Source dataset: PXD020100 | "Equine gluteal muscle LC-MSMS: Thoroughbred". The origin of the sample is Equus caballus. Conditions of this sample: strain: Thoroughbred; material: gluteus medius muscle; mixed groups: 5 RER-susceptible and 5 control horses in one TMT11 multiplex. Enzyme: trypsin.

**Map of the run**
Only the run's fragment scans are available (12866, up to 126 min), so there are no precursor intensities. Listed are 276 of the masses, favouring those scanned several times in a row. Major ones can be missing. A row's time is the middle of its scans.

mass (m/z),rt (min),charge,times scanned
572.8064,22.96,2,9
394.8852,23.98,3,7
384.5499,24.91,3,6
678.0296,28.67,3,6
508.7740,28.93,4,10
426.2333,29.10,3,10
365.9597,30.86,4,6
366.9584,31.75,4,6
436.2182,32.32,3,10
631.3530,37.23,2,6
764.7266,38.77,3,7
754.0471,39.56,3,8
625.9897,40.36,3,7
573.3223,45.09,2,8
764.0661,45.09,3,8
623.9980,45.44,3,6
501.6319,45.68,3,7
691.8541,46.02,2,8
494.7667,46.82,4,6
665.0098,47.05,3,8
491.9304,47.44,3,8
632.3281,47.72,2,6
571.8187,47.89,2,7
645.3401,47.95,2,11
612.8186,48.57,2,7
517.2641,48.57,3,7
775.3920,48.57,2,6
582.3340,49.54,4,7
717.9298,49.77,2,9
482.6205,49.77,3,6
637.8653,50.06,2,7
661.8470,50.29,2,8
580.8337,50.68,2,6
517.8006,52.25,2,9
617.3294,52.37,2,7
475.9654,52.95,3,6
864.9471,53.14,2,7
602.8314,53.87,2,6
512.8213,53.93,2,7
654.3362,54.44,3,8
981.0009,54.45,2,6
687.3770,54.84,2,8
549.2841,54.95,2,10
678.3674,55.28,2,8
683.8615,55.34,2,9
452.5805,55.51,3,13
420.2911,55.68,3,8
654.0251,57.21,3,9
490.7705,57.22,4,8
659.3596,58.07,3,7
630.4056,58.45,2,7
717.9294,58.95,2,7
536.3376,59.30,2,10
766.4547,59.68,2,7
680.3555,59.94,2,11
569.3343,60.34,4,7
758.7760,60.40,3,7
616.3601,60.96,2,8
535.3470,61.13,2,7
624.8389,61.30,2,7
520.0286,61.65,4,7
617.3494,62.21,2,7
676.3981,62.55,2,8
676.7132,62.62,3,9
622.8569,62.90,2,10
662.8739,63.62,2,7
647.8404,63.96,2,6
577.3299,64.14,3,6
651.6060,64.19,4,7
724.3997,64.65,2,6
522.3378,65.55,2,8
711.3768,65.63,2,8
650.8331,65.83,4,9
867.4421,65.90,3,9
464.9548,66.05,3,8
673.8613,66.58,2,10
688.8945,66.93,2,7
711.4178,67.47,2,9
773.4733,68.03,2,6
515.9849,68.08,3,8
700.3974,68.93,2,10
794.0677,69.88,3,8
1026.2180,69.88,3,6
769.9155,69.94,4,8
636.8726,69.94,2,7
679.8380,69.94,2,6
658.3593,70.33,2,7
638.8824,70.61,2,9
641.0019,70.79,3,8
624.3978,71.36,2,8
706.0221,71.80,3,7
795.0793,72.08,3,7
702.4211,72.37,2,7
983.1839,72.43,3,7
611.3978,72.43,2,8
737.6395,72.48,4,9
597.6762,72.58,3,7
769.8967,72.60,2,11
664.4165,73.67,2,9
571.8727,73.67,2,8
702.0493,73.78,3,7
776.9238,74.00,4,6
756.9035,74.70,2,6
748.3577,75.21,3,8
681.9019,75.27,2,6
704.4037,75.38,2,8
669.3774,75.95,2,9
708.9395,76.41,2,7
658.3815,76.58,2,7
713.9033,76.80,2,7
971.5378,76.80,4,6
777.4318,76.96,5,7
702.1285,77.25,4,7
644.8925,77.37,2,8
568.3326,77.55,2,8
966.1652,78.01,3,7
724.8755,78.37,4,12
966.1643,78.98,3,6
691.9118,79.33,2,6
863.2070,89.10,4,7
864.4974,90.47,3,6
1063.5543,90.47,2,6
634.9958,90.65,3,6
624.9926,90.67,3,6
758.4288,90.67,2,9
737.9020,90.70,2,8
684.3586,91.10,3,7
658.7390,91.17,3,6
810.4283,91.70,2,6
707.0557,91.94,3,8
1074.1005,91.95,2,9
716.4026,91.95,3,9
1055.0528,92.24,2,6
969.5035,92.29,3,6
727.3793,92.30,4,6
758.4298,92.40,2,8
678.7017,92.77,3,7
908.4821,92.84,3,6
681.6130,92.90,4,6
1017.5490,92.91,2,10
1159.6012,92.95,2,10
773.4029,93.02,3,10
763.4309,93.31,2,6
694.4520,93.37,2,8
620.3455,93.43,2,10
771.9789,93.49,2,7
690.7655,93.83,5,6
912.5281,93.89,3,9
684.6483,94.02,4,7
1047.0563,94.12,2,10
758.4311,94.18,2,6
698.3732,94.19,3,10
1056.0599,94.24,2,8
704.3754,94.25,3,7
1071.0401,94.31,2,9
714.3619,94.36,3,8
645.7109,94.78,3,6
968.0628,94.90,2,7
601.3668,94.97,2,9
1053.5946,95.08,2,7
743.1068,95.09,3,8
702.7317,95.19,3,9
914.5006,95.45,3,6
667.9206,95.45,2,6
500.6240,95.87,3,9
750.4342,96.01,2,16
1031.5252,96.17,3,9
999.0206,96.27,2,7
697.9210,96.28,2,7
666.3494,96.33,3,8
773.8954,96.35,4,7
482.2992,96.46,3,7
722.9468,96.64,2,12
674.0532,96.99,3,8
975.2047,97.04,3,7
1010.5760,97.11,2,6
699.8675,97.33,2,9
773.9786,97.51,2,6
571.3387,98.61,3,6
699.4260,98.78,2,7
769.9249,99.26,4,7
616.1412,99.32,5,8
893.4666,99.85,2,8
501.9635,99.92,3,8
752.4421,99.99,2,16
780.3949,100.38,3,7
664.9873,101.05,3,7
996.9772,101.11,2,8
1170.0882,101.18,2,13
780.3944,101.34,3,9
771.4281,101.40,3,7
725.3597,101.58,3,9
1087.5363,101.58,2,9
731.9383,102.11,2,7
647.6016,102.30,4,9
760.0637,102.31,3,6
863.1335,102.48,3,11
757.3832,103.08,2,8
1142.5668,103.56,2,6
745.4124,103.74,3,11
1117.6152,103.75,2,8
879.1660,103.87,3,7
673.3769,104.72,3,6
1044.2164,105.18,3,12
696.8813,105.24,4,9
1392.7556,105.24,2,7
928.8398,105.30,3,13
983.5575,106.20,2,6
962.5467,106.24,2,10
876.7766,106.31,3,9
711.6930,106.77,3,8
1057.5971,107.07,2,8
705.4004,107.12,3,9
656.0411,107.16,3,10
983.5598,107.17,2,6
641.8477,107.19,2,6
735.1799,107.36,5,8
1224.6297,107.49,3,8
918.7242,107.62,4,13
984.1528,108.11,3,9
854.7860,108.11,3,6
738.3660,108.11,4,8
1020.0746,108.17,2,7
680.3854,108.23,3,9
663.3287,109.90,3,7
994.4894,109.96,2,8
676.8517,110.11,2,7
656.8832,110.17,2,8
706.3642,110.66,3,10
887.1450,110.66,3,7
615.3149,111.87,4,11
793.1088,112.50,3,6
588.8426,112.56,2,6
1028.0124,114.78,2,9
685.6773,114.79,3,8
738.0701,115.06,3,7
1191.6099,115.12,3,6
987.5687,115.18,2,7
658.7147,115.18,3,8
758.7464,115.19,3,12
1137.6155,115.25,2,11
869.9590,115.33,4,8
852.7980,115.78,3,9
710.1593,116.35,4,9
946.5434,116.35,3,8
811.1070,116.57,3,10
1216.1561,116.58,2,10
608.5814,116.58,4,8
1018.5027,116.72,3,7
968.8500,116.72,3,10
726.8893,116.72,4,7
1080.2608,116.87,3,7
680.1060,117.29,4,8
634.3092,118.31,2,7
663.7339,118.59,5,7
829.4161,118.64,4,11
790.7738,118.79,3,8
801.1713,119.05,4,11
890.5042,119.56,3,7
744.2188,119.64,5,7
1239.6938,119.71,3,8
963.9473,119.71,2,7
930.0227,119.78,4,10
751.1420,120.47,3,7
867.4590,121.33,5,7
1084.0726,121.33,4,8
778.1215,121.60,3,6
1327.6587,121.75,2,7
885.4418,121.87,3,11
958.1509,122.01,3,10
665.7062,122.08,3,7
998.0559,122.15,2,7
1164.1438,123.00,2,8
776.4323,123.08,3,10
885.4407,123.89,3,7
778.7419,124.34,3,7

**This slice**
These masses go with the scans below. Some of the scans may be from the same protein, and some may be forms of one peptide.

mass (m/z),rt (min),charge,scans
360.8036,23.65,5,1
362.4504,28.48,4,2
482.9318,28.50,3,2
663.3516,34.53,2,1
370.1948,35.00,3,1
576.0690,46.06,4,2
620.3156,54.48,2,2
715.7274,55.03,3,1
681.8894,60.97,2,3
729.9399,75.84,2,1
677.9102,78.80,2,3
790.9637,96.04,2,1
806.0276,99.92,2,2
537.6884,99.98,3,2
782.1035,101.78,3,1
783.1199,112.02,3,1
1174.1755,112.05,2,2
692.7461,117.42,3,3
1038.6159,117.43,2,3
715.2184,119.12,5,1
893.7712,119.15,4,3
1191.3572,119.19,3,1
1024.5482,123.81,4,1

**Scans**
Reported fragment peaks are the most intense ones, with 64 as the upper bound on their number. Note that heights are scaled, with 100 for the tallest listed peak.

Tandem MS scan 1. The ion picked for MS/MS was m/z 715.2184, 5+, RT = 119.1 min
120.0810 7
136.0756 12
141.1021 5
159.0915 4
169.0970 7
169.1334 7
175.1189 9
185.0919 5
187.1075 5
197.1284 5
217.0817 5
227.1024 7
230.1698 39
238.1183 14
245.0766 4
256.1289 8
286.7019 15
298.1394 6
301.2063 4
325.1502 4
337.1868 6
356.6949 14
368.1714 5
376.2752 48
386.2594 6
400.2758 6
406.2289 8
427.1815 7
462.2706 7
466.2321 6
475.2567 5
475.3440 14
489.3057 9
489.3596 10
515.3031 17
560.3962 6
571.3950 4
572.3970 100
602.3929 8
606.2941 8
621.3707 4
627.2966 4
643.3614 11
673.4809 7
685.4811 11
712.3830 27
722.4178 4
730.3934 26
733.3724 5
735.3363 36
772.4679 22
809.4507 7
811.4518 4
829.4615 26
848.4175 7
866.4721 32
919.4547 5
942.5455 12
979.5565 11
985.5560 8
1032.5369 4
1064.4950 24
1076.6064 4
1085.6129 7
Peaks accounted for: 376.2752 (y1), 475.3440 (y2), 572.3970 (y3), 286.7019 (y3 2+), 685.4811 (y4), 301.2063 (b1), 400.2758 (b2), 515.3031 (b3), 643.3614 (b4), 730.3934 (b5), 829.4615 (b6), 942.5455 (b7), 772.4679 (b10 2+), 985.5560 (b14 2+), 1085.6129 (b16 2+), 712.3830 (b5-H2O), 811.4518 (b6-H2O), 1076.6064 (b16-H2O 2+), 141.1021 (int. PA-CO), 169.0970 (int. PA), 169.1334 (int. PV-CO), 185.0919 (int. SP), 187.1075 (int. SV), 197.1284 (int. PV), 227.1024 (int. PE), 238.1183 (int. SPA-H2O), 256.1289 (int. SPA), 298.1394 (int. PEA), 427.1815 (int. PEAE), 489.3057 (int. MK(tmt)), 602.3929 (int. LMK(tmt)), 627.2966 (int. PEAELS), 136.0756 (imm(Y)), 230.1698 (whole tag)
Rank 1: (tmt)-AVDQSVLLMK(tmt)PEAELSPASVYSLLPVK(tmt)
Confidence: very strong, 99%
From: Alpha-2-macroglobulin (A2M, F6RI47)

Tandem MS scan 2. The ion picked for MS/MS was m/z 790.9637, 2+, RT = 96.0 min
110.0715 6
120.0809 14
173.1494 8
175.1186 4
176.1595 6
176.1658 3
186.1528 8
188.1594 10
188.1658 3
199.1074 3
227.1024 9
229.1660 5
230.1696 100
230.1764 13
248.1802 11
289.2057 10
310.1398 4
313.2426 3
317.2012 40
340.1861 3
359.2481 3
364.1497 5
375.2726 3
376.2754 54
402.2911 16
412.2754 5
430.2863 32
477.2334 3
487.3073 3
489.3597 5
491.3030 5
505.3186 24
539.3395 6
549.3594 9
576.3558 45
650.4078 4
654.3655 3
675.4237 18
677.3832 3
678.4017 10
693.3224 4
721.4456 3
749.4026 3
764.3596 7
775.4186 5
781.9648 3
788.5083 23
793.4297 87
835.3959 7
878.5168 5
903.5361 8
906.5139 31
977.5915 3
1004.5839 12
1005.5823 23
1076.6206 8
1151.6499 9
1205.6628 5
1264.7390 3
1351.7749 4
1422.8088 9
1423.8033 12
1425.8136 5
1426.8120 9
Peaks accounted for: 376.2754 (y1), 505.3186 (y2), 576.3558 (y3), 675.4237 (y4), 788.5083 (y5), 903.5361 (y6), 1004.5839 (y7), 1151.6499 (y8), 1264.7390 (y9), 317.2012 (b1), 430.2863 (b2), 678.4017 (b4), 793.4297 (b5), 906.5139 (b6), 1005.5823 (b7), 1076.6206 (b8), 1205.6628 (b9), 359.2481 (y1-NH3), 487.3073 (y2-H2O), 412.2754 (b2-H2O), 775.4186 (b5-H2O), 289.2057 (a1), 402.2911 (a2), 549.3594 (a3), 650.4078 (a4), 878.5168 (a6), 977.5915 (a7), 781.9648 (precursor-H2O 2+), 364.1497 (int. FTD), 477.2334 (int. LFTD), 120.0809 (imm(F)), 230.1696 (whole tag)
Rank 1: (tmt)-SLFTDLVAEK(tmt)
Confidence: very strong, 99%
From: Alpha-2-macroglobulin (A2M, F6RI47)

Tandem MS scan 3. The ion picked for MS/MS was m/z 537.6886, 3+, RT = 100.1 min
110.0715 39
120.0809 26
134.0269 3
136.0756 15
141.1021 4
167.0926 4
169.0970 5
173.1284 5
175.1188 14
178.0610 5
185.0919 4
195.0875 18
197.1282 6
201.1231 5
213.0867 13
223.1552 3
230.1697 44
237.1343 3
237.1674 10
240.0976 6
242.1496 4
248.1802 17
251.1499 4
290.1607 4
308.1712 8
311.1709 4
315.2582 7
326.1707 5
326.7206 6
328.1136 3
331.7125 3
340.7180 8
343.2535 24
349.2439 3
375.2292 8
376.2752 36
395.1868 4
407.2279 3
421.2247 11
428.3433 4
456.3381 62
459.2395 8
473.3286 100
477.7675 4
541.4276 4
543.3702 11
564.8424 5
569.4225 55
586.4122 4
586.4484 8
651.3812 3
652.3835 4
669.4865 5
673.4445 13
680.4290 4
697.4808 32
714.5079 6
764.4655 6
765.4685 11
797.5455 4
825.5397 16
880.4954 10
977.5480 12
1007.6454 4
Peaks accounted for: 376.2752 (y1), 473.3286 (y2), 237.1674 (y2 2+), 586.4122 (y3), 673.4445 (y4), 343.2535 (b1), 456.3381 (b2), 569.4225 (b3), 697.4808 (b4), 825.5397 (b5), 1007.6454 (b7-H2O), 315.2582 (a1), 428.3433 (a2), 541.4276 (a3), 669.4865 (a4), 797.5455 (a5), 173.1284 (int. IS-CO), 201.1231 (int. IS), 242.1496 (int. LQ), 230.1697 (whole tag)
Rank 1: (tmt)-LLLQQISLPK(tmt)
Confidence: very strong, 99%
From: Alpha-2-macroglobulin (A2M, F6RI47)

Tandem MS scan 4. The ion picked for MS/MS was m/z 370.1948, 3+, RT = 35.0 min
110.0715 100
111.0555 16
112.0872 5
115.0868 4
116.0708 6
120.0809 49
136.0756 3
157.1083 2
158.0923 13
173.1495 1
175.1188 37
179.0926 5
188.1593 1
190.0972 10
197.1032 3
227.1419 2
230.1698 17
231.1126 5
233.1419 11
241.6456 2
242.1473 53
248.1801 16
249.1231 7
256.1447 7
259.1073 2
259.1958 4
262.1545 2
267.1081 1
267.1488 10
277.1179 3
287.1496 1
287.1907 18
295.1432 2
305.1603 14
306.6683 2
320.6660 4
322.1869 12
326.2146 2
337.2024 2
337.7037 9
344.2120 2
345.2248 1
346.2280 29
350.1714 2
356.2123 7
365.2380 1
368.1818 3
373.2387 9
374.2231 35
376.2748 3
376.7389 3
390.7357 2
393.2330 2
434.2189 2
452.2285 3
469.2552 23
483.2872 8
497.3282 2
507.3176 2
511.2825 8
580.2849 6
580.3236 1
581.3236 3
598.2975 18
Peaks accounted for: 175.1188 (y1), 322.1869 (y2), 469.2552 (y3), 598.2975 (y4), 368.1818 (y5 2+), 287.1907 (b1), 374.2231 (b2), 511.2825 (b3), 256.1447 (b3 2+), 320.6660 (b4 2+), 157.1083 (y1-H2O), 158.0923 (y1-NH3), 305.1603 (y2-NH3), 452.2285 (y3-NH3), 580.2849 (y4-H2O), 356.2123 (b2-H2O), 259.1958 (a1), 346.2280 (a2), 483.2872 (a3), 249.1231 (int. EF-CO), 259.1073 (int. EF-H2O), 267.1081 (int. HE), 267.1488 (int. FF-CO), 277.1179 (int. EF), 295.1432 (int. FF), 110.0715 (imm(H)), 112.0872 (imm(R-NH3)), 120.0809 (imm(F)), 230.1698 (whole tag)
Rank 1: (tmt)-GSHEFFR
Confidence: very strong, 99%
From: Alpha-2-macroglobulin (A2M, F6RI47)

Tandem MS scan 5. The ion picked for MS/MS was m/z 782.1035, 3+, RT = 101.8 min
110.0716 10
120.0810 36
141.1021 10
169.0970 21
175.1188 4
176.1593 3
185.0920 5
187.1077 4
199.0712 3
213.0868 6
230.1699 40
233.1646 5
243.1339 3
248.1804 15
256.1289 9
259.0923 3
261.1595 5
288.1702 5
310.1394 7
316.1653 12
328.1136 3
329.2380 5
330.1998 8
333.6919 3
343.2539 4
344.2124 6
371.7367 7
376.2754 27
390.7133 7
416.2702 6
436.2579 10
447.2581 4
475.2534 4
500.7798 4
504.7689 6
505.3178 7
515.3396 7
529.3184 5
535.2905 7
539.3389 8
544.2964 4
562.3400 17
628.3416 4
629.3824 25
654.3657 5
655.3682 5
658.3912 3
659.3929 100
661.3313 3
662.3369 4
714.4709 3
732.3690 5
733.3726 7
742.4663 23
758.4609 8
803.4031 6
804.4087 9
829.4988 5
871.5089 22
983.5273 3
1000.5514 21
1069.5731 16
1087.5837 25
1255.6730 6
Peaks accounted for: 376.2754 (y1), 505.3178 (y2), 562.3400 (y3), 659.3929 (y4), 330.1998 (y4 2+), 758.4609 (y5), 829.4988 (y6), 329.2380 (b1), 416.2702 (b2), 515.3396 (b3), 629.3824 (b4), 742.4663 (b5), 871.5089 (b6), 1000.5514 (b7), 1087.5837 (b8), 1255.6730 (b10), 983.5273 (b7-NH3), 1069.5731 (b8-H2O), 714.4709 (a5), 141.1021 (int. PA-CO), 169.0970 (int. PA), 185.0920 (int. SP), 187.1077 (int. SV), 233.1646 (int. FL-CO), 243.1339 (int. LE), 256.1289 (int. SPA), 259.0923 (int. EE), 261.1595 (int. FL), 316.1653 (int. PAF), 120.0810 (imm(F)), 230.1699 (whole tag)
Rank 1: (tmt)-VSVNLEESPAFLAVPGEK(tmt)
Confidence: very strong, 99%
From: Alpha-2-macroglobulin (A2M, F6RI47)

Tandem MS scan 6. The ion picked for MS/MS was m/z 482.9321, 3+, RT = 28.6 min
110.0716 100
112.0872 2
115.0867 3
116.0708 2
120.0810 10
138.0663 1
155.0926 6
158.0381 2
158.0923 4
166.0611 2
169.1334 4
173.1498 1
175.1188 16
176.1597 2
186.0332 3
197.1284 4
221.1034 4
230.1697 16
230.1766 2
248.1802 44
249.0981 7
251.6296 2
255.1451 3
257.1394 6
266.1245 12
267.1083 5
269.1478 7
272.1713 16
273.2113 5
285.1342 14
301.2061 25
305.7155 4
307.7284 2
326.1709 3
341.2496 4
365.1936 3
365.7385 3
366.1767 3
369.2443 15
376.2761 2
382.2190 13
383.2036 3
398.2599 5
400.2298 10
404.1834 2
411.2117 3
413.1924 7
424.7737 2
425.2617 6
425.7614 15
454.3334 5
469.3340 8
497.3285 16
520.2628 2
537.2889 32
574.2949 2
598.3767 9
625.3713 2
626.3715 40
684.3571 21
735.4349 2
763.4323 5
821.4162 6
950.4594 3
Peaks accounted for: 175.1188 (y1), 272.1713 (y2), 400.2298 (y3), 537.2889 (y4), 269.1478 (y4 2+), 684.3571 (y5), 821.4162 (y6), 411.2117 (y6 2+), 950.4594 (y7), 301.2061 (b1), 398.2599 (b2), 497.3285 (b3), 626.3715 (b4), 763.4323 (b5), 382.2190 (b5 2+), 158.0923 (y1-NH3), 255.1451 (y2-NH3), 383.2036 (y3-NH3), 520.2628 (y4-NH3), 273.2113 (a1), 469.3340 (a3), 598.3767 (a4), 735.4349 (a5), 169.1334 (int. PV-CO), 197.1284 (int. PV), 249.0981 (int. EH-H2O), 257.1394 (int. HF-CO), 266.1245 (int. HQ), 267.1083 (int. EH), 285.1342 (int. HF), 326.1709 (int. PVE), 366.1767 (int. VEH), 413.1924 (int. FHQ), 110.0716 (imm(H)), 112.0872 (imm(R-NH3)), 120.0810 (imm(F)), 230.1697 (whole tag)
Rank 1: (tmt)-APVEHFHQPR
Confidence: very strong, 99%
From: Alpha-2-macroglobulin (A2M, F6RI47)

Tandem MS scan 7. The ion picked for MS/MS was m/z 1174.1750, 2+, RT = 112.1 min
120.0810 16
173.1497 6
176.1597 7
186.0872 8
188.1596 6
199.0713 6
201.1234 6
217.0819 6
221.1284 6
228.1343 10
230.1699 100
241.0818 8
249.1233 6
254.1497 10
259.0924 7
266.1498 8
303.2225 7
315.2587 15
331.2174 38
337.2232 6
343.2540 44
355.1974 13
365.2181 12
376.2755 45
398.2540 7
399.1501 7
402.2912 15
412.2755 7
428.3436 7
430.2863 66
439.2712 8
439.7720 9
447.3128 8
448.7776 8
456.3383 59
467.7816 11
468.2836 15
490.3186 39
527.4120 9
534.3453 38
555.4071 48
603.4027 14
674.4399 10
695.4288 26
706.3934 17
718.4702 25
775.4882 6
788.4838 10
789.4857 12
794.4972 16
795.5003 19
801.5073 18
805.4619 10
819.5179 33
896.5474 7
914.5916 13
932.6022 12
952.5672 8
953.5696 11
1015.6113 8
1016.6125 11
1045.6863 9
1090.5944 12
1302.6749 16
Peaks accounted for: 376.2755 (y1), 447.3128 (y2), 534.3453 (y3), 706.3934 (y5), 805.4619 (y6), 1090.5944 (y9), 1302.6749 (y11), 343.2540 (b1), 456.3383 (b2), 555.4071 (b3), 718.4702 (b4), 819.5179 (b5), 932.6022 (b6), 1045.6863 (b7), 430.2863 (y2-NH3), 801.5073 (b5-H2O), 914.5916 (b6-H2O), 315.2587 (a1), 428.3436 (a2), 527.4120 (a3), 399.1501 (int. PDGE), 230.1699 (whole tag)
Rank 1: (tmt)-LLVYTILPDGEVVGDSAK(tmt)
Confidence: very strong, 99%
From: Alpha-2-macroglobulin (A2M, F6RI47)
Further peaks fit a co-eluting peptide: (tmt)-TVPPAVTGITFLSGGQSEEEASINLNAINK(tmt), 3+, precursor 1172.63. Ions: 490.3186 (y2), 603.4027 (y3), 674.4399 (y4), 695.4288 (b5), 788.4838 (y5), 794.4972 (b6), 952.5672 (b8), 1015.6113 (y7)

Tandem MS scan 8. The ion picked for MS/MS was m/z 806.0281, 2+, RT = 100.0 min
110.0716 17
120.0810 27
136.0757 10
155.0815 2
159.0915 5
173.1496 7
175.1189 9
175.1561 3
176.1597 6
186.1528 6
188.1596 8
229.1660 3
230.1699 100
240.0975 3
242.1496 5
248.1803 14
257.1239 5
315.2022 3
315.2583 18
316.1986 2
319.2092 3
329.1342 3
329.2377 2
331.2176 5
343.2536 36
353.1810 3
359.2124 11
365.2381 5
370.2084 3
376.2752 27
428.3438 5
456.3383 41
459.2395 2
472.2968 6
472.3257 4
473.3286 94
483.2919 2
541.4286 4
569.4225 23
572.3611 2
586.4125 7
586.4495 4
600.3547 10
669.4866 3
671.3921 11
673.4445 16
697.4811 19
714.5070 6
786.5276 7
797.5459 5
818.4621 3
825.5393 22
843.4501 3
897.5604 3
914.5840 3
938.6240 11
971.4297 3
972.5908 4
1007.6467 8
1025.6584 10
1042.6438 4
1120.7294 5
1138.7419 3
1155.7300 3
The same neutral mass as scan 3, at another charge and at about the same time. Recurring here: scan 3's b2, b3, b4, b5, y1, y2, y3 and y4.
Peaks accounted for: 376.2752 (y1), 473.3286 (y2), 586.4125 (y3), 673.4445 (y4), 786.5276 (y5), 914.5840 (y6), 1042.6438 (y7), 1155.7300 (y8), 343.2536 (b1), 456.3383 (b2), 569.4225 (b3), 697.4811 (b4), 825.5393 (b5), 938.6240 (b6), 1025.6584 (b7), 1138.7419 (b8), 897.5604 (y6-NH3), 1007.6467 (b7-H2O), 1120.7294 (b8-H2O), 315.2583 (a1), 428.3438 (a2), 541.4286 (a3), 669.4866 (a4), 797.5459 (a5), 242.1496 (int. LQ), 257.1239 (int. QQ), 370.2084 (int. LQQ), 483.2919 (int. LLQQ), 230.1699 (whole tag)
Rank 1: (tmt)-LLLQQISLPK(tmt)
Confidence: very strong, 99%
From: Alpha-2-macroglobulin (A2M, F6RI47)

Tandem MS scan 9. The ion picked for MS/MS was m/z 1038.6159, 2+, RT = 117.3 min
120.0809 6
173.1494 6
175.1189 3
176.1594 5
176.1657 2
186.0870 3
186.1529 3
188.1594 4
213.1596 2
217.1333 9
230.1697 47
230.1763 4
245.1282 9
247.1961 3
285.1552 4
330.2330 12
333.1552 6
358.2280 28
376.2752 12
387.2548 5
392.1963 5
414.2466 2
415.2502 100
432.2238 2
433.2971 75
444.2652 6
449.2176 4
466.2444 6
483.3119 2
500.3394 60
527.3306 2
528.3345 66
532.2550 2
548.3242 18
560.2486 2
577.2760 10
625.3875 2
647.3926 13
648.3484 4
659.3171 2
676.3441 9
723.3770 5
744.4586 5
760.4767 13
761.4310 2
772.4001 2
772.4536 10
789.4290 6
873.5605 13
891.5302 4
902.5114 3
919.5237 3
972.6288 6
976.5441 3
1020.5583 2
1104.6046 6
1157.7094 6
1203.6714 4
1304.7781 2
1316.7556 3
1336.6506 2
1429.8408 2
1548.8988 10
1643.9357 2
Peaks accounted for: 376.2752 (y1), 433.2971 (y2), 548.3242 (y3), 647.3926 (y4), 760.4767 (y5), 873.5605 (y6), 972.6288 (y7), 1157.7094 (y9), 1304.7781 (y10), 1548.8988 (y12), 358.2280 (b1), 415.2502 (b2), 528.3345 (b3), 625.3875 (b4), 772.4536 (b5), 919.5237 (b6), 976.5441 (b7), 1104.6046 (b8), 1203.6714 (b9), 1316.7556 (b10), 1429.8408 (b11), 1643.9357 (b13), 330.2330 (a1), 387.2548 (a2), 500.3394 (a3), 744.4586 (a5), 891.5302 (a6), 186.0870 (int. GQ), 213.1596 (int. VL), 217.1333 (int. PF-CO), 245.1282 (int. PF), 285.1552 (int. GQV), 333.1552 (int. FGQ), 392.1963 (int. PFF), 432.2238 (int. FGQV), 449.2176 (int. PFFG), 577.2760 (int. PFFGQ), 676.3441 (int. PFFGQV), 120.0809 (imm(F)), 230.1697 (whole tag)
Rank 1: (tmt)-QGIPFFGQVLLVDGK(tmt)
Confidence: very strong, 99%
From: Alpha-2-macroglobulin (A2M, F6RI47)

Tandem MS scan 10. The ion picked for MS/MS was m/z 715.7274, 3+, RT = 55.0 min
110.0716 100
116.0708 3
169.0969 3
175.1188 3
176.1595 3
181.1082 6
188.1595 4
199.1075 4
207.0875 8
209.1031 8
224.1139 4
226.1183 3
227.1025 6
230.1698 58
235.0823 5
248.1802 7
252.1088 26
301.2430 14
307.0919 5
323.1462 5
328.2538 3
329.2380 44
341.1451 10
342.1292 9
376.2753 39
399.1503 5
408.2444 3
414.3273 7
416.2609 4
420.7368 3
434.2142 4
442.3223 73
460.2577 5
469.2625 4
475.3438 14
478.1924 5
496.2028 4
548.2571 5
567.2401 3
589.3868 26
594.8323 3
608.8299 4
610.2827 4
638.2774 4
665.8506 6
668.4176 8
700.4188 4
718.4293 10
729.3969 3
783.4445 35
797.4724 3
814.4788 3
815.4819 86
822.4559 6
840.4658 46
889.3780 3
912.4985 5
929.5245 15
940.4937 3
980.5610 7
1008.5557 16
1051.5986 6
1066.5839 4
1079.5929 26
Peaks accounted for: 376.2753 (y1), 475.3438 (y2), 589.3868 (y3), 718.4293 (y4), 815.4819 (y5), 408.2444 (y5 2+), 929.5245 (y6), 1066.5839 (y7), 329.2380 (b1), 442.3223 (b2), 668.4176 (b4), 783.4445 (b5), 840.4658 (b6), 1008.5557 (b8), 1079.5929 (b9), 608.8299 (b10 2+), 665.8506 (b11 2+), 700.4188 (y4-H2O), 797.4724 (y5-H2O), 912.4985 (y6-NH3), 822.4559 (b6-H2O), 301.2430 (a1), 414.3273 (a2), 980.5610 (a8), 1051.5986 (a9), 169.0969 (int. PA), 181.1082 (int. AH-CO), 199.1075 (int. PE-CO), 209.1031 (int. AH), 224.1139 (int. HN-CO), 226.1183 (int. GPA), 227.1025 (int. PE), 252.1088 (int. HN), 323.1462 (int. AHN), 341.1451 (int. NPE), 342.1292 (int. PED), 399.1503 (int. PEDG), 496.2028 (int. PEDGP), 567.2401 (int. PEDGPA), 110.0716 (imm(H)), 230.1698 (whole tag)
Rank 1: (tmt)-VIPEDGPAAHNPENVK(tmt)
Confidence: very strong, 99%
From: 2-oxoglutarate dehydrogenase complex component E1 (OGDH, F6WSE2)

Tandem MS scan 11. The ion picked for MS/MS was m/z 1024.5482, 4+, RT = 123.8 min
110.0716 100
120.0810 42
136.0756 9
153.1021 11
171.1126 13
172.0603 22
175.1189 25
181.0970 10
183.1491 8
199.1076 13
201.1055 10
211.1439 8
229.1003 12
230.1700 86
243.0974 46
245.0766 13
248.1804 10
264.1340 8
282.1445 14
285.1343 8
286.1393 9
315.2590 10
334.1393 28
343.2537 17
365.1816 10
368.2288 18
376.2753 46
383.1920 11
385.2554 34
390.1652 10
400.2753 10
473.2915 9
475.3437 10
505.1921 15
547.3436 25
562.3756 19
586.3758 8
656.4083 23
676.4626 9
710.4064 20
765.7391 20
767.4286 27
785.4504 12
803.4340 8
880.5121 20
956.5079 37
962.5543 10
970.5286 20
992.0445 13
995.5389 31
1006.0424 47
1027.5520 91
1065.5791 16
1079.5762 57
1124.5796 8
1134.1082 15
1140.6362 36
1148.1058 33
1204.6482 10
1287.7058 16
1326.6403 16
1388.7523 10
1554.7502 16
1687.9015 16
Peaks accounted for: 175.1189 (y1), 385.2554 (y3), 656.4083 (y6), 785.4504 (y7), 970.5286 (y9), 1027.5520 (y10), 1140.6362 (y11), 1287.7058 (y12), 1388.7523 (y13), 1687.9015 (y16), 343.2537 (b1), 400.2753 (b2), 547.3436 (b3), 710.4064 (b4), 767.4286 (b5), 880.5121 (b6), 995.5389 (b7), 1124.5796 (b8), 1326.6403 (b10), 1554.7502 (b12), 956.5079 (b13 2+), 1006.0424 (b14 2+), 1079.5762 (b15 2+), 1148.1058 (b16 2+), 765.7391 (b16 3+), 1204.6482 (b17 2+), 803.4340 (b17 3+), 368.2288 (y3-NH3), 315.2590 (a1), 171.1126 (int. GL), 181.0970 (int. PT-H2O), 183.1491 (int. LP-CO), 199.1076 (int. PT), 211.1439 (int. LP), 245.0766 (int. DE), 285.1343 (int. FH), 286.1393 (int. GLD), 473.2915 (int. DK(tmt)), 586.3758 (int. LDK(tmt)), 110.0716 (imm(H)), 120.0810 (imm(F)), 136.0756 (imm(Y)), 230.1700 (whole tag)
Rank 1: (tmt)-LGFYGLDESDLDK(tmt)VFHLPTTTFIGGQESALPLR
Confidence: very strong, 99%
From: 2-oxoglutarate dehydrogenase complex component E1 (OGDH, F6WSE2)

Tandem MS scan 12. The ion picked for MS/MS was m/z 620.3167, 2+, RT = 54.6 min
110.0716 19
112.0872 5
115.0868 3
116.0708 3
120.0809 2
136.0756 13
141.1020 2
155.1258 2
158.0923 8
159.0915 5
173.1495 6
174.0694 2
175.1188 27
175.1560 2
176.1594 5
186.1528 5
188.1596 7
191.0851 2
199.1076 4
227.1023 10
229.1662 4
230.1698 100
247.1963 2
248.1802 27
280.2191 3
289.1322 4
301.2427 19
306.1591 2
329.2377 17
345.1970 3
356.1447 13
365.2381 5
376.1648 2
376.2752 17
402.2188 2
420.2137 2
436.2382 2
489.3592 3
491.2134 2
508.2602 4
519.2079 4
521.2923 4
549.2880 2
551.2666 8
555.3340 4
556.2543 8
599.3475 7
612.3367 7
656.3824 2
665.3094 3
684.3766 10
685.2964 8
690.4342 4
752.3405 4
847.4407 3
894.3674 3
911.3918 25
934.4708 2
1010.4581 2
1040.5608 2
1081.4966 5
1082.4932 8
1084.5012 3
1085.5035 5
Peaks accounted for: 175.1188 (y1), 306.1591 (y2), 556.2543 (y4), 685.2964 (y5), 911.3918 (y7), 329.2377 (b1), 555.3340 (b3), 684.3766 (b4), 847.4407 (b5), 934.4708 (b6), 158.0923 (y1-NH3), 289.1322 (y2-NH3), 376.1648 (y3-NH3), 894.3674 (y7-NH3), 301.2427 (a1), 656.3824 (a4), 356.1447 (int. PEE), 519.2079 (int. PEEY), 112.0872 (imm(R-NH3)), 136.0756 (imm(Y)), 230.1698 (whole tag)
Rank 1: (tmt)-VPEEYSMR
Confidence: strong, 90%
From: Alpha-2-macroglobulin (A2M, F6RI47)

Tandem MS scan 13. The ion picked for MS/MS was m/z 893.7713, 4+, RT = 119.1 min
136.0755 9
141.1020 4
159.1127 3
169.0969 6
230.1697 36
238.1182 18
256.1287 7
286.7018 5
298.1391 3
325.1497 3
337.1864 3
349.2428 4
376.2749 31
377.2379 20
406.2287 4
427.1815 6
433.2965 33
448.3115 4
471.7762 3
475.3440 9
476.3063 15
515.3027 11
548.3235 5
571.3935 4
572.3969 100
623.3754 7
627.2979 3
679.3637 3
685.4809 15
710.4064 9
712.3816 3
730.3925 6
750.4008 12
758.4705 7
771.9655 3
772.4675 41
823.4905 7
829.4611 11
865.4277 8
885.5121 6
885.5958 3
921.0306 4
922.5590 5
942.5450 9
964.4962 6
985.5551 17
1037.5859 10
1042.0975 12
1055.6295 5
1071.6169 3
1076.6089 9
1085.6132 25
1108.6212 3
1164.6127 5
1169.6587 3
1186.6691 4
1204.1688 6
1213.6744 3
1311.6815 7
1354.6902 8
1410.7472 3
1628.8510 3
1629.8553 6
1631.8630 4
Same neutral mass as scan 1, in a different charge state and at about the same time. Shared peaks include scan 1's b10 2+, b14 2+, b16 2+, y1, y2, y3, y3 2+ and y4.
Peaks accounted for: 376.2749 (y1), 475.3440 (y2), 572.3969 (y3), 286.7018 (y3 2+), 685.4809 (y4), 885.5958 (y6), 515.3027 (b3), 730.3925 (b5), 829.4611 (b6), 942.5450 (b7), 1055.6295 (b8), 1186.6691 (b9), 772.4675 (b10 2+), 885.5121 (b12 2+), 921.0306 (b13 2+), 985.5551 (b14 2+), 1042.0975 (b15 2+), 1085.6132 (b16 2+), 1169.6587 (b18 2+), 712.3816 (b5-H2O), 1076.6089 (b16-H2O 2+), 1204.1688 (b19-H2O 2+), 141.1020 (int. PA-CO), 169.0969 (int. PA), 238.1182 (int. SPA-H2O), 256.1287 (int. SPA), 298.1391 (int. PEA), 427.1815 (int. PEAE), 627.2979 (int. PEAELS), 136.0755 (imm(Y)), 230.1697 (whole tag)
Rank 1: (tmt)-AVDQSVLLMK(tmt)PEAELSPASVYSLLPVK(tmt)
Confidence: very strong, 99%
From: Alpha-2-macroglobulin (A2M, F6RI47)

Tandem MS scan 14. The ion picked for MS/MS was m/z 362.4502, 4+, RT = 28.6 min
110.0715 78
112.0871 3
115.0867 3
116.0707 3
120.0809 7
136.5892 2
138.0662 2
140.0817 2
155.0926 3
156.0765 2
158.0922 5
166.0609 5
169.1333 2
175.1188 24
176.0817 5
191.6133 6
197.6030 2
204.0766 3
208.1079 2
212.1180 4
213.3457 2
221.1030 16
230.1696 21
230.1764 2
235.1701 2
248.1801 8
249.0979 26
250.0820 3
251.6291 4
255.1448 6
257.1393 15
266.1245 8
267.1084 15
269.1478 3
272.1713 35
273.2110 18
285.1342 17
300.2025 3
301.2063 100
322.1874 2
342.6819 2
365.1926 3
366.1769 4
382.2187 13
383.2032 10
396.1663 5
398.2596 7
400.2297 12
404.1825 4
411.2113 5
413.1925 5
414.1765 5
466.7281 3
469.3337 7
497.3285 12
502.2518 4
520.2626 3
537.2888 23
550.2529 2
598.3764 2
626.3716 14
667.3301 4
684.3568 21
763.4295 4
The same neutral mass as scan 6, at another charge and at about the same time. The peaks in common include that scan's b5 2+, y1, y2, y3, y4, y4 2+, y5 and y6 2+.
Peaks accounted for: 175.1188 (y1), 272.1713 (y2), 136.5892 (y2 2+), 400.2297 (y3), 537.2888 (y4), 269.1478 (y4 2+), 684.3568 (y5), 342.6819 (y5 2+), 411.2113 (y6 2+), 301.2063 (b1), 398.2596 (b2), 497.3285 (b3), 626.3716 (b4), 763.4295 (b5), 382.2187 (b5 2+), 158.0922 (y1-NH3), 255.1448 (y2-NH3), 383.2032 (y3-NH3), 520.2626 (y4-NH3), 667.3301 (y5-NH3), 466.7281 (y7-H2O 2+), 273.2110 (a1), 469.3337 (a3), 598.3764 (a4), 249.0979 (int. EH-H2O), 257.1393 (int. HF-CO), 266.1245 (int. HQ), 267.1084 (int. EH), 285.1342 (int. HF), 366.1769 (int. VEH), 396.1663 (int. EHF-H2O), 413.1925 (int. FHQ), 414.1765 (int. EHF), 550.2529 (int. HFHQ), 110.0715 (imm(H)), 112.0871 (imm(R-NH3)), 120.0809 (imm(F)), 230.1696 (whole tag)
Rank 1: (tmt)-APVEHFHQPR
Confidence: very strong, 99%
From: Alpha-2-macroglobulin (A2M, F6RI47)

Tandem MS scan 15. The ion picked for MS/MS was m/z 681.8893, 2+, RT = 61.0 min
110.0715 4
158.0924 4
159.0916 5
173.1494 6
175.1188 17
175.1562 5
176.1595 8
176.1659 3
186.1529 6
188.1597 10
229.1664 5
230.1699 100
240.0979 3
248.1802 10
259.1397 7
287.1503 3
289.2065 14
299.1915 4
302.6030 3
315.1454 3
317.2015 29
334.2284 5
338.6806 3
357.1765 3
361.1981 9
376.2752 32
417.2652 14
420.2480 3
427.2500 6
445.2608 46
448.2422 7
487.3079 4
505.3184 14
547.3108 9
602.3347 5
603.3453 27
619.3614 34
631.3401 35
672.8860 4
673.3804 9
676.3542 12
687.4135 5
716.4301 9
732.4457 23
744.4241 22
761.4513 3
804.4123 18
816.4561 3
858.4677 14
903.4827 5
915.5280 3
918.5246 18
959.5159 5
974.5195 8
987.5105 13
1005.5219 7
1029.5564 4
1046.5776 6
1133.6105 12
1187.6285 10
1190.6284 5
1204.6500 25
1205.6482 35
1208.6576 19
Peaks accounted for: 175.1188 (y1), 687.4135 (y6), 816.4561 (y7), 915.5280 (y8), 317.2015 (b1), 448.2422 (b2), 547.3108 (b3), 676.3542 (b4), 804.4123 (b5), 903.4827 (b6), 974.5195 (b7), 158.0924 (y1-NH3), 259.1397 (y2-NH3), 289.2065 (a1), 420.2480 (a2), 672.8860 (precursor-H2O 2+), 357.1765 (int. VEQ), 230.1699 (whole tag)
Rank 1: (tmt)-SMVEQVAITR
Confidence: strong, 90%
From: 2-oxoglutarate dehydrogenase complex component E1 (OGDH, F6WSE2)
Further peaks fit a co-eluting peptide: (tmt)-SQWLNEK(tmt), 2+, precursor 681.89. Ions: 376.2752 (y1), 445.2608 (b2), 505.3184 (y2), 619.3614 (y3), 631.3401 (b3), 732.4457 (y4), 744.4241 (b4), 858.4677 (b5), 918.5246 (y5), 987.5105 (b6), 1046.5776 (y6)

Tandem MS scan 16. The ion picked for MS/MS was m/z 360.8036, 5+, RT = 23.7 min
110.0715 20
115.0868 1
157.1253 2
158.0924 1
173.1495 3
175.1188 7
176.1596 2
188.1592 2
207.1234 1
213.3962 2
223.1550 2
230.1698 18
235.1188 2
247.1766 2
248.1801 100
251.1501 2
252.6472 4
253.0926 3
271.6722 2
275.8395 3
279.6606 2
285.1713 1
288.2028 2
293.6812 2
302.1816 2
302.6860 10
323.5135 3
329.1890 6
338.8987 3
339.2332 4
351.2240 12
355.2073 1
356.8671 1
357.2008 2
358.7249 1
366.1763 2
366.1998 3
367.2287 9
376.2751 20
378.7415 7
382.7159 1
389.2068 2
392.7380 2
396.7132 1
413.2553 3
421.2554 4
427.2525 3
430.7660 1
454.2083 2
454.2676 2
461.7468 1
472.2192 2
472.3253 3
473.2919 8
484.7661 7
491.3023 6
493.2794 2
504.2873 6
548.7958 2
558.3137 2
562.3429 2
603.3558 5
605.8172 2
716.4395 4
Peaks accounted for: 376.2751 (y1), 491.3023 (y2), 367.2287 (b1), 504.2873 (b2), 252.6472 (b2 2+), 603.3558 (b3), 302.1816 (b3 2+), 716.4395 (b4), 358.7249 (b4 2+), 427.2525 (b5 2+), 285.1713 (b5 3+), 484.7661 (b6 2+), 323.5135 (b6 3+), 548.7958 (b7 2+), 366.1998 (b7 3+), 605.8172 (b8 2+), 473.2919 (y2-H2O), 339.2332 (a1), 357.2008 (precursor-H2O 5+), 366.1763 (int. LHD), 110.0715 (imm(H)), 230.1698 (whole tag)
Rank 1: (tmt)-HHVLHDQNVDK(tmt)
Confidence: very strong, 99%
From: 2-oxoglutarate dehydrogenase complex component E1 (OGDH, F6WSE2)

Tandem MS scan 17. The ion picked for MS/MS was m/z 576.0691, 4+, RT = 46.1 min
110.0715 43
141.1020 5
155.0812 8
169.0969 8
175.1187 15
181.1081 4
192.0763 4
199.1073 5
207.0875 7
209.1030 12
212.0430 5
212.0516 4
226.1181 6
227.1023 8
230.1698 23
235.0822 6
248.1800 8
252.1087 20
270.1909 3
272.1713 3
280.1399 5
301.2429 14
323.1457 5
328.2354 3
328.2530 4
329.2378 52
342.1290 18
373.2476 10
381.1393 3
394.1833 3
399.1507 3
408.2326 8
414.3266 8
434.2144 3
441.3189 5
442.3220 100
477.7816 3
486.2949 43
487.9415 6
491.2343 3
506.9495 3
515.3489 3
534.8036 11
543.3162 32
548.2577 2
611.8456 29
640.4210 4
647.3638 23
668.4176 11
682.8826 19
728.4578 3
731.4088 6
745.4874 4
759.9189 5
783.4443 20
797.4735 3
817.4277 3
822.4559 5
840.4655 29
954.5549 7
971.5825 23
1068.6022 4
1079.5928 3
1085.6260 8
Relative to scan 10, this peptide measures about 156.09 Da heavier. Shared peaks include scan 10's b1, b2, b4, b5, b6 and b9. Shifted by that mass, divided by the ion's charge: that scan's y3 to 745.4874 (y4 here), y5 to 971.5825 (y6 here), y5 2+ to 486.2949 (y6 2+ here), y6 to 1085.6260 (y7 here).
Peaks accounted for: 175.1187 (y1), 745.4874 (y4), 373.2476 (y4 2+), 971.5825 (y6), 486.2949 (y6 2+), 1085.6260 (y7), 543.3162 (y7 2+), 611.8456 (y8 2+), 408.2326 (y8 3+), 647.3638 (y9 2+), 682.8826 (y10 2+), 731.4088 (y11 2+), 487.9415 (y11 3+), 759.9189 (y12 2+), 506.9495 (y12 3+), 817.4277 (y13 2+), 329.2378 (b1), 442.3220 (b2), 668.4176 (b4), 783.4443 (b5), 840.4655 (b6), 1079.5928 (b9), 515.3489 (y2-NH3), 728.4578 (y4-NH3), 954.5549 (y6-NH3), 477.7816 (y6-NH3 2+), 1068.6022 (y7-NH3), 534.8036 (y7-NH3 2+), 822.4559 (b6-H2O), 301.2429 (a1), 414.3266 (a2), 640.4210 (a4), 141.1020 (int. PA-CO), 155.0812 (int. GP), 169.0969 (int. PA), 181.1081 (int. AH-CO), 199.1073 (int. PE-CO), 209.1030 (int. AH), 226.1181 (int. GPA), 227.1023 (int. PE), 252.1087 (int. HN), 280.1399 (int. AAH), 323.1457 (int. AHN), 342.1290 (int. PED), 394.1833 (int. AAHN), 399.1507 (int. PEDG), 491.2343 (int. PAAHN), 797.4735 (int. PENVK(tmt)), 110.0715 (imm(H)), 230.1698 (whole tag)
Rank 1: (tmt)-VIPEDGPAAHNPENVK(tmt)R
Confidence: very strong, 99%
From: 2-oxoglutarate dehydrogenase complex component E1 (OGDH, F6WSE2)

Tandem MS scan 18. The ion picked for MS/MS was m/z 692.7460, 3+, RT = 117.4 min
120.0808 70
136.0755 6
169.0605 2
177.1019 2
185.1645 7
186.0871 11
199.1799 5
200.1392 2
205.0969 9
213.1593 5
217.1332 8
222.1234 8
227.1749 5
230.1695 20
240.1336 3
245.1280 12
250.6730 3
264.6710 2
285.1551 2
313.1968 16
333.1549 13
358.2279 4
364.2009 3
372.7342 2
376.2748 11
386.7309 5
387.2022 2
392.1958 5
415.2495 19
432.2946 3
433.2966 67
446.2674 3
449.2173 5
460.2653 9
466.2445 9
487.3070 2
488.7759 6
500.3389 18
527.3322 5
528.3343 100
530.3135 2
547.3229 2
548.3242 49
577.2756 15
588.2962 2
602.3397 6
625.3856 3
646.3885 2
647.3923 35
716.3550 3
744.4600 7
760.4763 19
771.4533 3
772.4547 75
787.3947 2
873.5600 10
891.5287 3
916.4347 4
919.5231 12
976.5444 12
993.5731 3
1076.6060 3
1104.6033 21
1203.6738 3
Same neutral mass as scan 9, in a different charge state and at about the same time. Recurring here: that scan's b8, b9, y1, y2, y3, y4, y5 and y6.
Peaks accounted for: 376.2748 (y1), 433.2966 (y2), 548.3242 (y3), 647.3923 (y4), 760.4763 (y5), 873.5600 (y6), 358.2279 (b1), 415.2495 (b2), 528.3343 (b3), 625.3856 (b4), 772.4547 (b5), 919.5231 (b6), 976.5444 (b7), 1104.6033 (b8), 1203.6738 (b9), 530.3135 (y3-H2O), 500.3389 (a3), 744.4600 (a5), 891.5287 (a6), 1076.6060 (a8), 177.1019 (int. FG-CO), 185.1645 (int. VL-CO), 186.0871 (int. GQ), 199.1799 (int. LL-CO), 205.0969 (int. FG), 213.1593 (int. VL), 217.1332 (int. PF-CO), 227.1749 (int. LL), 245.1280 (int. PF), 285.1551 (int. GQV), 333.1549 (int. FGQ), 392.1958 (int. PFF), 449.2173 (int. PFFG), 577.2756 (int. PFFGQ), 120.0808 (imm(F)), 230.1695 (whole tag)
Rank 1: (tmt)-QGIPFFGQVLLVDGK(tmt)
Confidence: very strong, 99%
From: Alpha-2-macroglobulin (A2M, F6RI47)

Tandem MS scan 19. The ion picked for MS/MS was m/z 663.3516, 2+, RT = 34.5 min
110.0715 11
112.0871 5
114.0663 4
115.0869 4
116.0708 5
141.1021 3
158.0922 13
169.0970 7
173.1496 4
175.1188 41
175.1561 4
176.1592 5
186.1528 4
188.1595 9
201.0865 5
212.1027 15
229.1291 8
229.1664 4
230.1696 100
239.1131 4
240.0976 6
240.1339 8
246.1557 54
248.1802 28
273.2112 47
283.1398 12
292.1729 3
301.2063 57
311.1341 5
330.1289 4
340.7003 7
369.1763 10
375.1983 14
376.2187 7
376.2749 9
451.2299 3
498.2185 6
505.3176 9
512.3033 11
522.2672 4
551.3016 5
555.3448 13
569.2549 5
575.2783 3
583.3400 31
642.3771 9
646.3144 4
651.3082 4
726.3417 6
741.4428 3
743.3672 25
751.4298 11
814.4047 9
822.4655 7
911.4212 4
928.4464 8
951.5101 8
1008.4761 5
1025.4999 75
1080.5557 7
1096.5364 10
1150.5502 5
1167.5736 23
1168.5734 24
Peaks accounted for: 175.1188 (y1), 246.1557 (y2), 375.1983 (y3), 575.2783 (y5), 646.3144 (y6), 743.3672 (y7), 814.4047 (y8), 928.4464 (y9), 1025.4999 (y10), 301.2063 (b1), 512.3033 (b3), 583.3400 (b4), 751.4298 (b6), 822.4655 (b7), 951.5101 (b8), 1080.5557 (b9), 158.0922 (y1-NH3), 229.1291 (y2-NH3), 726.3417 (y7-NH3), 911.4212 (y9-NH3), 1008.4761 (y10-NH3), 273.2112 (a1), 555.3448 (a4), 141.1021 (int. AP-CO), 169.0970 (int. AP), 201.0865 (int. AE), 212.1027 (int. PN), 240.1339 (int. APA), 283.1398 (int. PNA), 330.1289 (int. AEE), 369.1763 (int. PAAE), 451.2299 (int. PNAPA), 498.2185 (int. PAAEE), 522.2672 (int. PNAPAA), 569.2549 (int. PAAEEA), 112.0871 (imm(R-NH3)), 230.1696 (whole tag)
Rank 1: (tmt)-APNAPAAEEAR
Confidence: very strong, 99%
From: Adenylate kinase 2, mitochondrial (AK2, F6XJN4)

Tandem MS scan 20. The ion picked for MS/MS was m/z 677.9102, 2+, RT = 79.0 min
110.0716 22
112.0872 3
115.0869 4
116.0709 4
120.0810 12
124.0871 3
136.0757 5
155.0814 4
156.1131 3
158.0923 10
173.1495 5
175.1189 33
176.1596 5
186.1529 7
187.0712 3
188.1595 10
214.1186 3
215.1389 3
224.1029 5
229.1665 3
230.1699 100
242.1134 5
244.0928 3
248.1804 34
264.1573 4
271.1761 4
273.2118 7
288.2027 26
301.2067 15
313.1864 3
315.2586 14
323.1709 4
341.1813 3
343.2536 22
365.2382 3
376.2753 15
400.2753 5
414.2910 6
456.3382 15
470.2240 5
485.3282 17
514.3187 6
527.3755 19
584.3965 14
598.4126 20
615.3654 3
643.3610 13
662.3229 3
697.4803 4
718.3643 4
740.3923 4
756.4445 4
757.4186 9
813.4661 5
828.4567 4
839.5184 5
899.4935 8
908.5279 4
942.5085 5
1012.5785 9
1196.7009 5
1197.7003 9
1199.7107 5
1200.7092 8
Peaks accounted for: 175.1189 (y1), 288.2027 (y2), 757.4186 (y7), 828.4567 (y8), 899.4935 (y9), 1012.5785 (y10), 343.2536 (b1), 456.3382 (b2), 527.3755 (b3), 598.4126 (b4), 839.5184 (b7), 158.0923 (y1-NH3), 271.1761 (y2-NH3), 740.3923 (y7-NH3), 315.2586 (a1), 224.1029 (int. PGS-H2O), 242.1134 (int. PGS), 341.1813 (int. PGSV), 470.2240 (int. PGSVE), 112.0872 (imm(R-NH3)), 230.1699 (whole tag)
Rank 1: (tmt)-LLAAPGSVELR
Confidence: very strong, 99%
From: Alpha-2-macroglobulin (A2M, F6RI47)
Further peaks fit a co-eluting peptide: (tmt)-AIAVLTSGGDAQGMNAAVR, 3+, precursor 677.69. Ions: 414.2910 (b2), 485.3282 (b3), 584.3965 (b4), 697.4803 (b5), 718.3643 (y7)

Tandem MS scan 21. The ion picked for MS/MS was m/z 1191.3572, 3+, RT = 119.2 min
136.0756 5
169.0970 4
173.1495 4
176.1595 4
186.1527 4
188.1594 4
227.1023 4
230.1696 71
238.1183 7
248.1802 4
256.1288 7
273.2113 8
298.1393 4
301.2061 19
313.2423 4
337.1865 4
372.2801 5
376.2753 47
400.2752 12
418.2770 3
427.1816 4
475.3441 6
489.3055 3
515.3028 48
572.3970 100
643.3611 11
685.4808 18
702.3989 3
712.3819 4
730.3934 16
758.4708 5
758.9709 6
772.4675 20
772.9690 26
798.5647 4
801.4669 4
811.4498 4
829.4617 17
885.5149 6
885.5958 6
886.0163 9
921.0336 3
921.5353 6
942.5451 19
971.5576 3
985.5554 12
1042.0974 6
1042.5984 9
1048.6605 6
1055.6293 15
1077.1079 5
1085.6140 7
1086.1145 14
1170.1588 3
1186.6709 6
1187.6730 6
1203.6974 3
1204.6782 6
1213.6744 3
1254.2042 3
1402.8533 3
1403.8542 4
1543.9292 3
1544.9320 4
Same neutral mass as scan 1, at another charge and at about the same time. Shared peaks include that scan's b7, b10 2+, b14 2+, b16 2+, y1, y2, y3 and y4.
Peaks accounted for: 376.2753 (y1), 475.3441 (y2), 572.3970 (y3), 685.4808 (y4), 798.5647 (y5), 885.5958 (y6), 1048.6605 (y7), 1402.8533 (y11), 301.2061 (b1), 400.2752 (b2), 515.3028 (b3), 643.3611 (b4), 730.3934 (b5), 829.4617 (b6), 942.5451 (b7), 1055.6293 (b8), 1186.6709 (b9), 1543.9292 (b10), 772.4675 (b10 2+), 885.5149 (b12 2+), 921.0336 (b13 2+), 985.5554 (b14 2+), 1042.0974 (b15 2+), 1085.6140 (b16 2+), 712.3819 (b5-H2O), 811.4498 (b6-H2O), 1077.1079 (b16-NH3 2+), 1254.2042 (b20-NH3 2+), 273.2113 (a1), 372.2801 (a2), 702.3989 (a5), 801.4669 (a6), 169.0970 (int. PA), 227.1023 (int. PE), 238.1183 (int. SPA-H2O), 256.1288 (int. SPA), 298.1393 (int. PEA), 427.1816 (int. PEAE), 489.3055 (int. MK(tmt)), 136.0756 (imm(Y)), 230.1696 (whole tag), 772.9690 (b10 2+ isotope), 886.0163 (b12 2+ isotope), 921.5353 (b13 2+ isotope), 1042.5984 (b15 2+ isotope), 1086.1145 (b16 2+ isotope), 1187.6730 (b9 isotope), 1403.8542 (y11 isotope), 1544.9320 (b10 isotope)
Rank 1: (tmt)-AVDQSVLLMK(tmt)PEAELSPASVYSLLPVK(tmt)
Confidence: very strong, 99%
From: Alpha-2-macroglobulin (A2M, F6RI47)

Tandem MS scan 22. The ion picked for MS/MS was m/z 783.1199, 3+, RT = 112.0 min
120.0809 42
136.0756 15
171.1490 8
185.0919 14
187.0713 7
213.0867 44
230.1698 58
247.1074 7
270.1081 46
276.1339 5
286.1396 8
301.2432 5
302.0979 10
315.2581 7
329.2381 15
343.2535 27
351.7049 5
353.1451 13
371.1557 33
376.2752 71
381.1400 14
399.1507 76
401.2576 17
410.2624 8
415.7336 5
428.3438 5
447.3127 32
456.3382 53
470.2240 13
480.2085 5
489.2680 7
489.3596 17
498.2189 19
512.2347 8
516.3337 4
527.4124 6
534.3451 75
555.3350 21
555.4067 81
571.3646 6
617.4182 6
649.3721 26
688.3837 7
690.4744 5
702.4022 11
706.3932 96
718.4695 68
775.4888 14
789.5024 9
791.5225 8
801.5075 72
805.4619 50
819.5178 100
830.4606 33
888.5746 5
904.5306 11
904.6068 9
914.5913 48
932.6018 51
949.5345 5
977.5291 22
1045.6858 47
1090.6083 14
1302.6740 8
The same neutral mass as scan 7, in a different charge state and at about the same time. Shared peaks include that scan's b6, b7, y1, y2, y3, y5, y6 and y11.
Peaks accounted for: 376.2752 (y1), 447.3127 (y2), 534.3451 (y3), 649.3721 (y4), 706.3932 (y5), 805.4619 (y6), 904.5306 (y7), 1302.6740 (y11), 343.2535 (b1), 456.3382 (b2), 555.4067 (b3), 718.4695 (b4), 819.5178 (b5), 932.6018 (b6), 1045.6858 (b7), 516.3337 (y3-H2O), 688.3837 (y5-H2O), 801.5075 (b5-H2O), 914.5913 (b6-H2O), 315.2581 (a1), 428.3438 (a2), 527.4124 (a3), 690.4744 (a4), 791.5225 (a5), 904.6068 (a6), 185.0919 (int. PD-CO), 187.0713 (int. GE), 213.0867 (int. PD), 270.1081 (int. PDG), 286.1396 (int. GEV), 302.0979 (int. DGE), 399.1507 (int. PDGE), 498.2189 (int. PDGEV), 136.0756 (imm(Y)), 230.1698 (whole tag)
Rank 1: (tmt)-LLVYTILPDGEVVGDSAK(tmt)
Confidence: very strong, 99%
From: Alpha-2-macroglobulin (A2M, F6RI47)

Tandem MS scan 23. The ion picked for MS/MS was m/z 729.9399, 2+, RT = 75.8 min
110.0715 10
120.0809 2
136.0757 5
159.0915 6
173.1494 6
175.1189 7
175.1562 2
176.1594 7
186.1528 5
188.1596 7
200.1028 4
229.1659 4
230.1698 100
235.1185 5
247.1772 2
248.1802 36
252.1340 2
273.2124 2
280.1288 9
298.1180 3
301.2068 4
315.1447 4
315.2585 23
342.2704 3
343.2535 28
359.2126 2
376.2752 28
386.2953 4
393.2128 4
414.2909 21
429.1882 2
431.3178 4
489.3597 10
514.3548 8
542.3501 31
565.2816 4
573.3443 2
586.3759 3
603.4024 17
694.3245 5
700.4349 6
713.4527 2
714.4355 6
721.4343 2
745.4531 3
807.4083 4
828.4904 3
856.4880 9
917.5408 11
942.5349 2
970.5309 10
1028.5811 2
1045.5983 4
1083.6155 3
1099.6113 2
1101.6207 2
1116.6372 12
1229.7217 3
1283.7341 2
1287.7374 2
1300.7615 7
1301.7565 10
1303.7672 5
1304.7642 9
Peaks accounted for: 376.2752 (y1), 489.3597 (y2), 603.4024 (y3), 917.5408 (y5), 1045.5983 (y6), 1116.6372 (y7), 343.2535 (b1), 414.2909 (b2), 542.3501 (b3), 856.4880 (b5), 970.5309 (b6), 1083.6155 (b7), 586.3759 (y3-NH3), 713.4527 (y4-H2O), 714.4355 (y4-NH3), 1028.5811 (y6-NH3), 1099.6113 (y7-NH3), 315.2585 (a1), 386.2953 (a2), 514.3548 (a3), 828.4904 (a5), 942.5349 (a6), 721.4343 (precursor-NH3 2+), 200.1028 (int. AQ), 315.1447 (int. QW), 429.1882 (int. WQN), 159.0915 (imm(W)), 230.1698 (whole tag)
Rank 1: (tmt)-IAQWQNLK(tmt)
Confidence: very strong, 99%
From: Alpha-2-macroglobulin (A2M, F6RI47)

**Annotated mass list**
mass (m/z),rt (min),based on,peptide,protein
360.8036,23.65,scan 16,(tmt)-HHVLHDQNVDK(tmt),OGDH
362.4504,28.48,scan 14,(tmt)-APVEHFHQPR,A2M
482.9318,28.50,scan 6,(tmt)-APVEHFHQPR,A2M
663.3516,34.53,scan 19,(tmt)-APNAPAAEEAR,AK2
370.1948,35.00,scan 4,(tmt)-GSHEFFR,A2M
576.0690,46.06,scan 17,(tmt)-VIPEDGPAAHNPENVK(tmt)R,OGDH
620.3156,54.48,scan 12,(tmt)-VPEEYSMR,A2M
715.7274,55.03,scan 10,(tmt)-VIPEDGPAAHNPENVK(tmt),OGDH
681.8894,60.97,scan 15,(tmt)-SMVEQVAITR,OGDH
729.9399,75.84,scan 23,(tmt)-IAQWQNLK(tmt),A2M
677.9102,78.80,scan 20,(tmt)-LLAAPGSVELR,A2M
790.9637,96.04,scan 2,(tmt)-SLFTDLVAEK(tmt),A2M
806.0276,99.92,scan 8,(tmt)-LLLQQISLPK(tmt),A2M
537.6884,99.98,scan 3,(tmt)-LLLQQISLPK(tmt),A2M
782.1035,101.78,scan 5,(tmt)-VSVNLEESPAFLAVPGEK(tmt),A2M
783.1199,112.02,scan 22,(tmt)-LLVYTILPDGEVVGDSAK(tmt),A2M
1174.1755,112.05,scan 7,(tmt)-LLVYTILPDGEVVGDSAK(tmt),A2M
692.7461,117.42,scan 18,(tmt)-QGIPFFGQVLLVDGK(tmt),A2M
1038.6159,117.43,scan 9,(tmt)-QGIPFFGQVLLVDGK(tmt),A2M
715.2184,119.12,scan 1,(tmt)-AVDQSVLLMK(tmt)PEAELSPASVYSLLPVK(tmt),A2M
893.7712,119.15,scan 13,(tmt)-AVDQSVLLMK(tmt)PEAELSPASVYSLLPVK(tmt),A2M
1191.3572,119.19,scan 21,(tmt)-AVDQSVLLMK(tmt)PEAELSPASVYSLLPVK(tmt),A2M
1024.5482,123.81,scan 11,(tmt)-LGFYGLDESDLDK(tmt)VFHLPTTTFIGGQESALPLR,OGDH

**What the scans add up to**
- Scans 1, 2, 3, 4, 5, 6, 7, 8, 9, 12, 13, 14, 18, 20, 21, 22 and 23: 11 peptides of Alpha-2-macroglobulin (A2M, F6RI47). These scans cover residues 72-81, 175-182, 361-375, 540-557, 599-625, 705-722, 827-844, 1194-1203 and 1300-1317 of its 1476 residues.
- Scans 10, 11, 15, 16 and 17: 5 peptides of 2-oxoglutarate dehydrogenase complex component E1 (OGDH, F6WSE2). These scans cover residues 201-233, 716-726, 913-929 and 949-958 of its 1052 residues.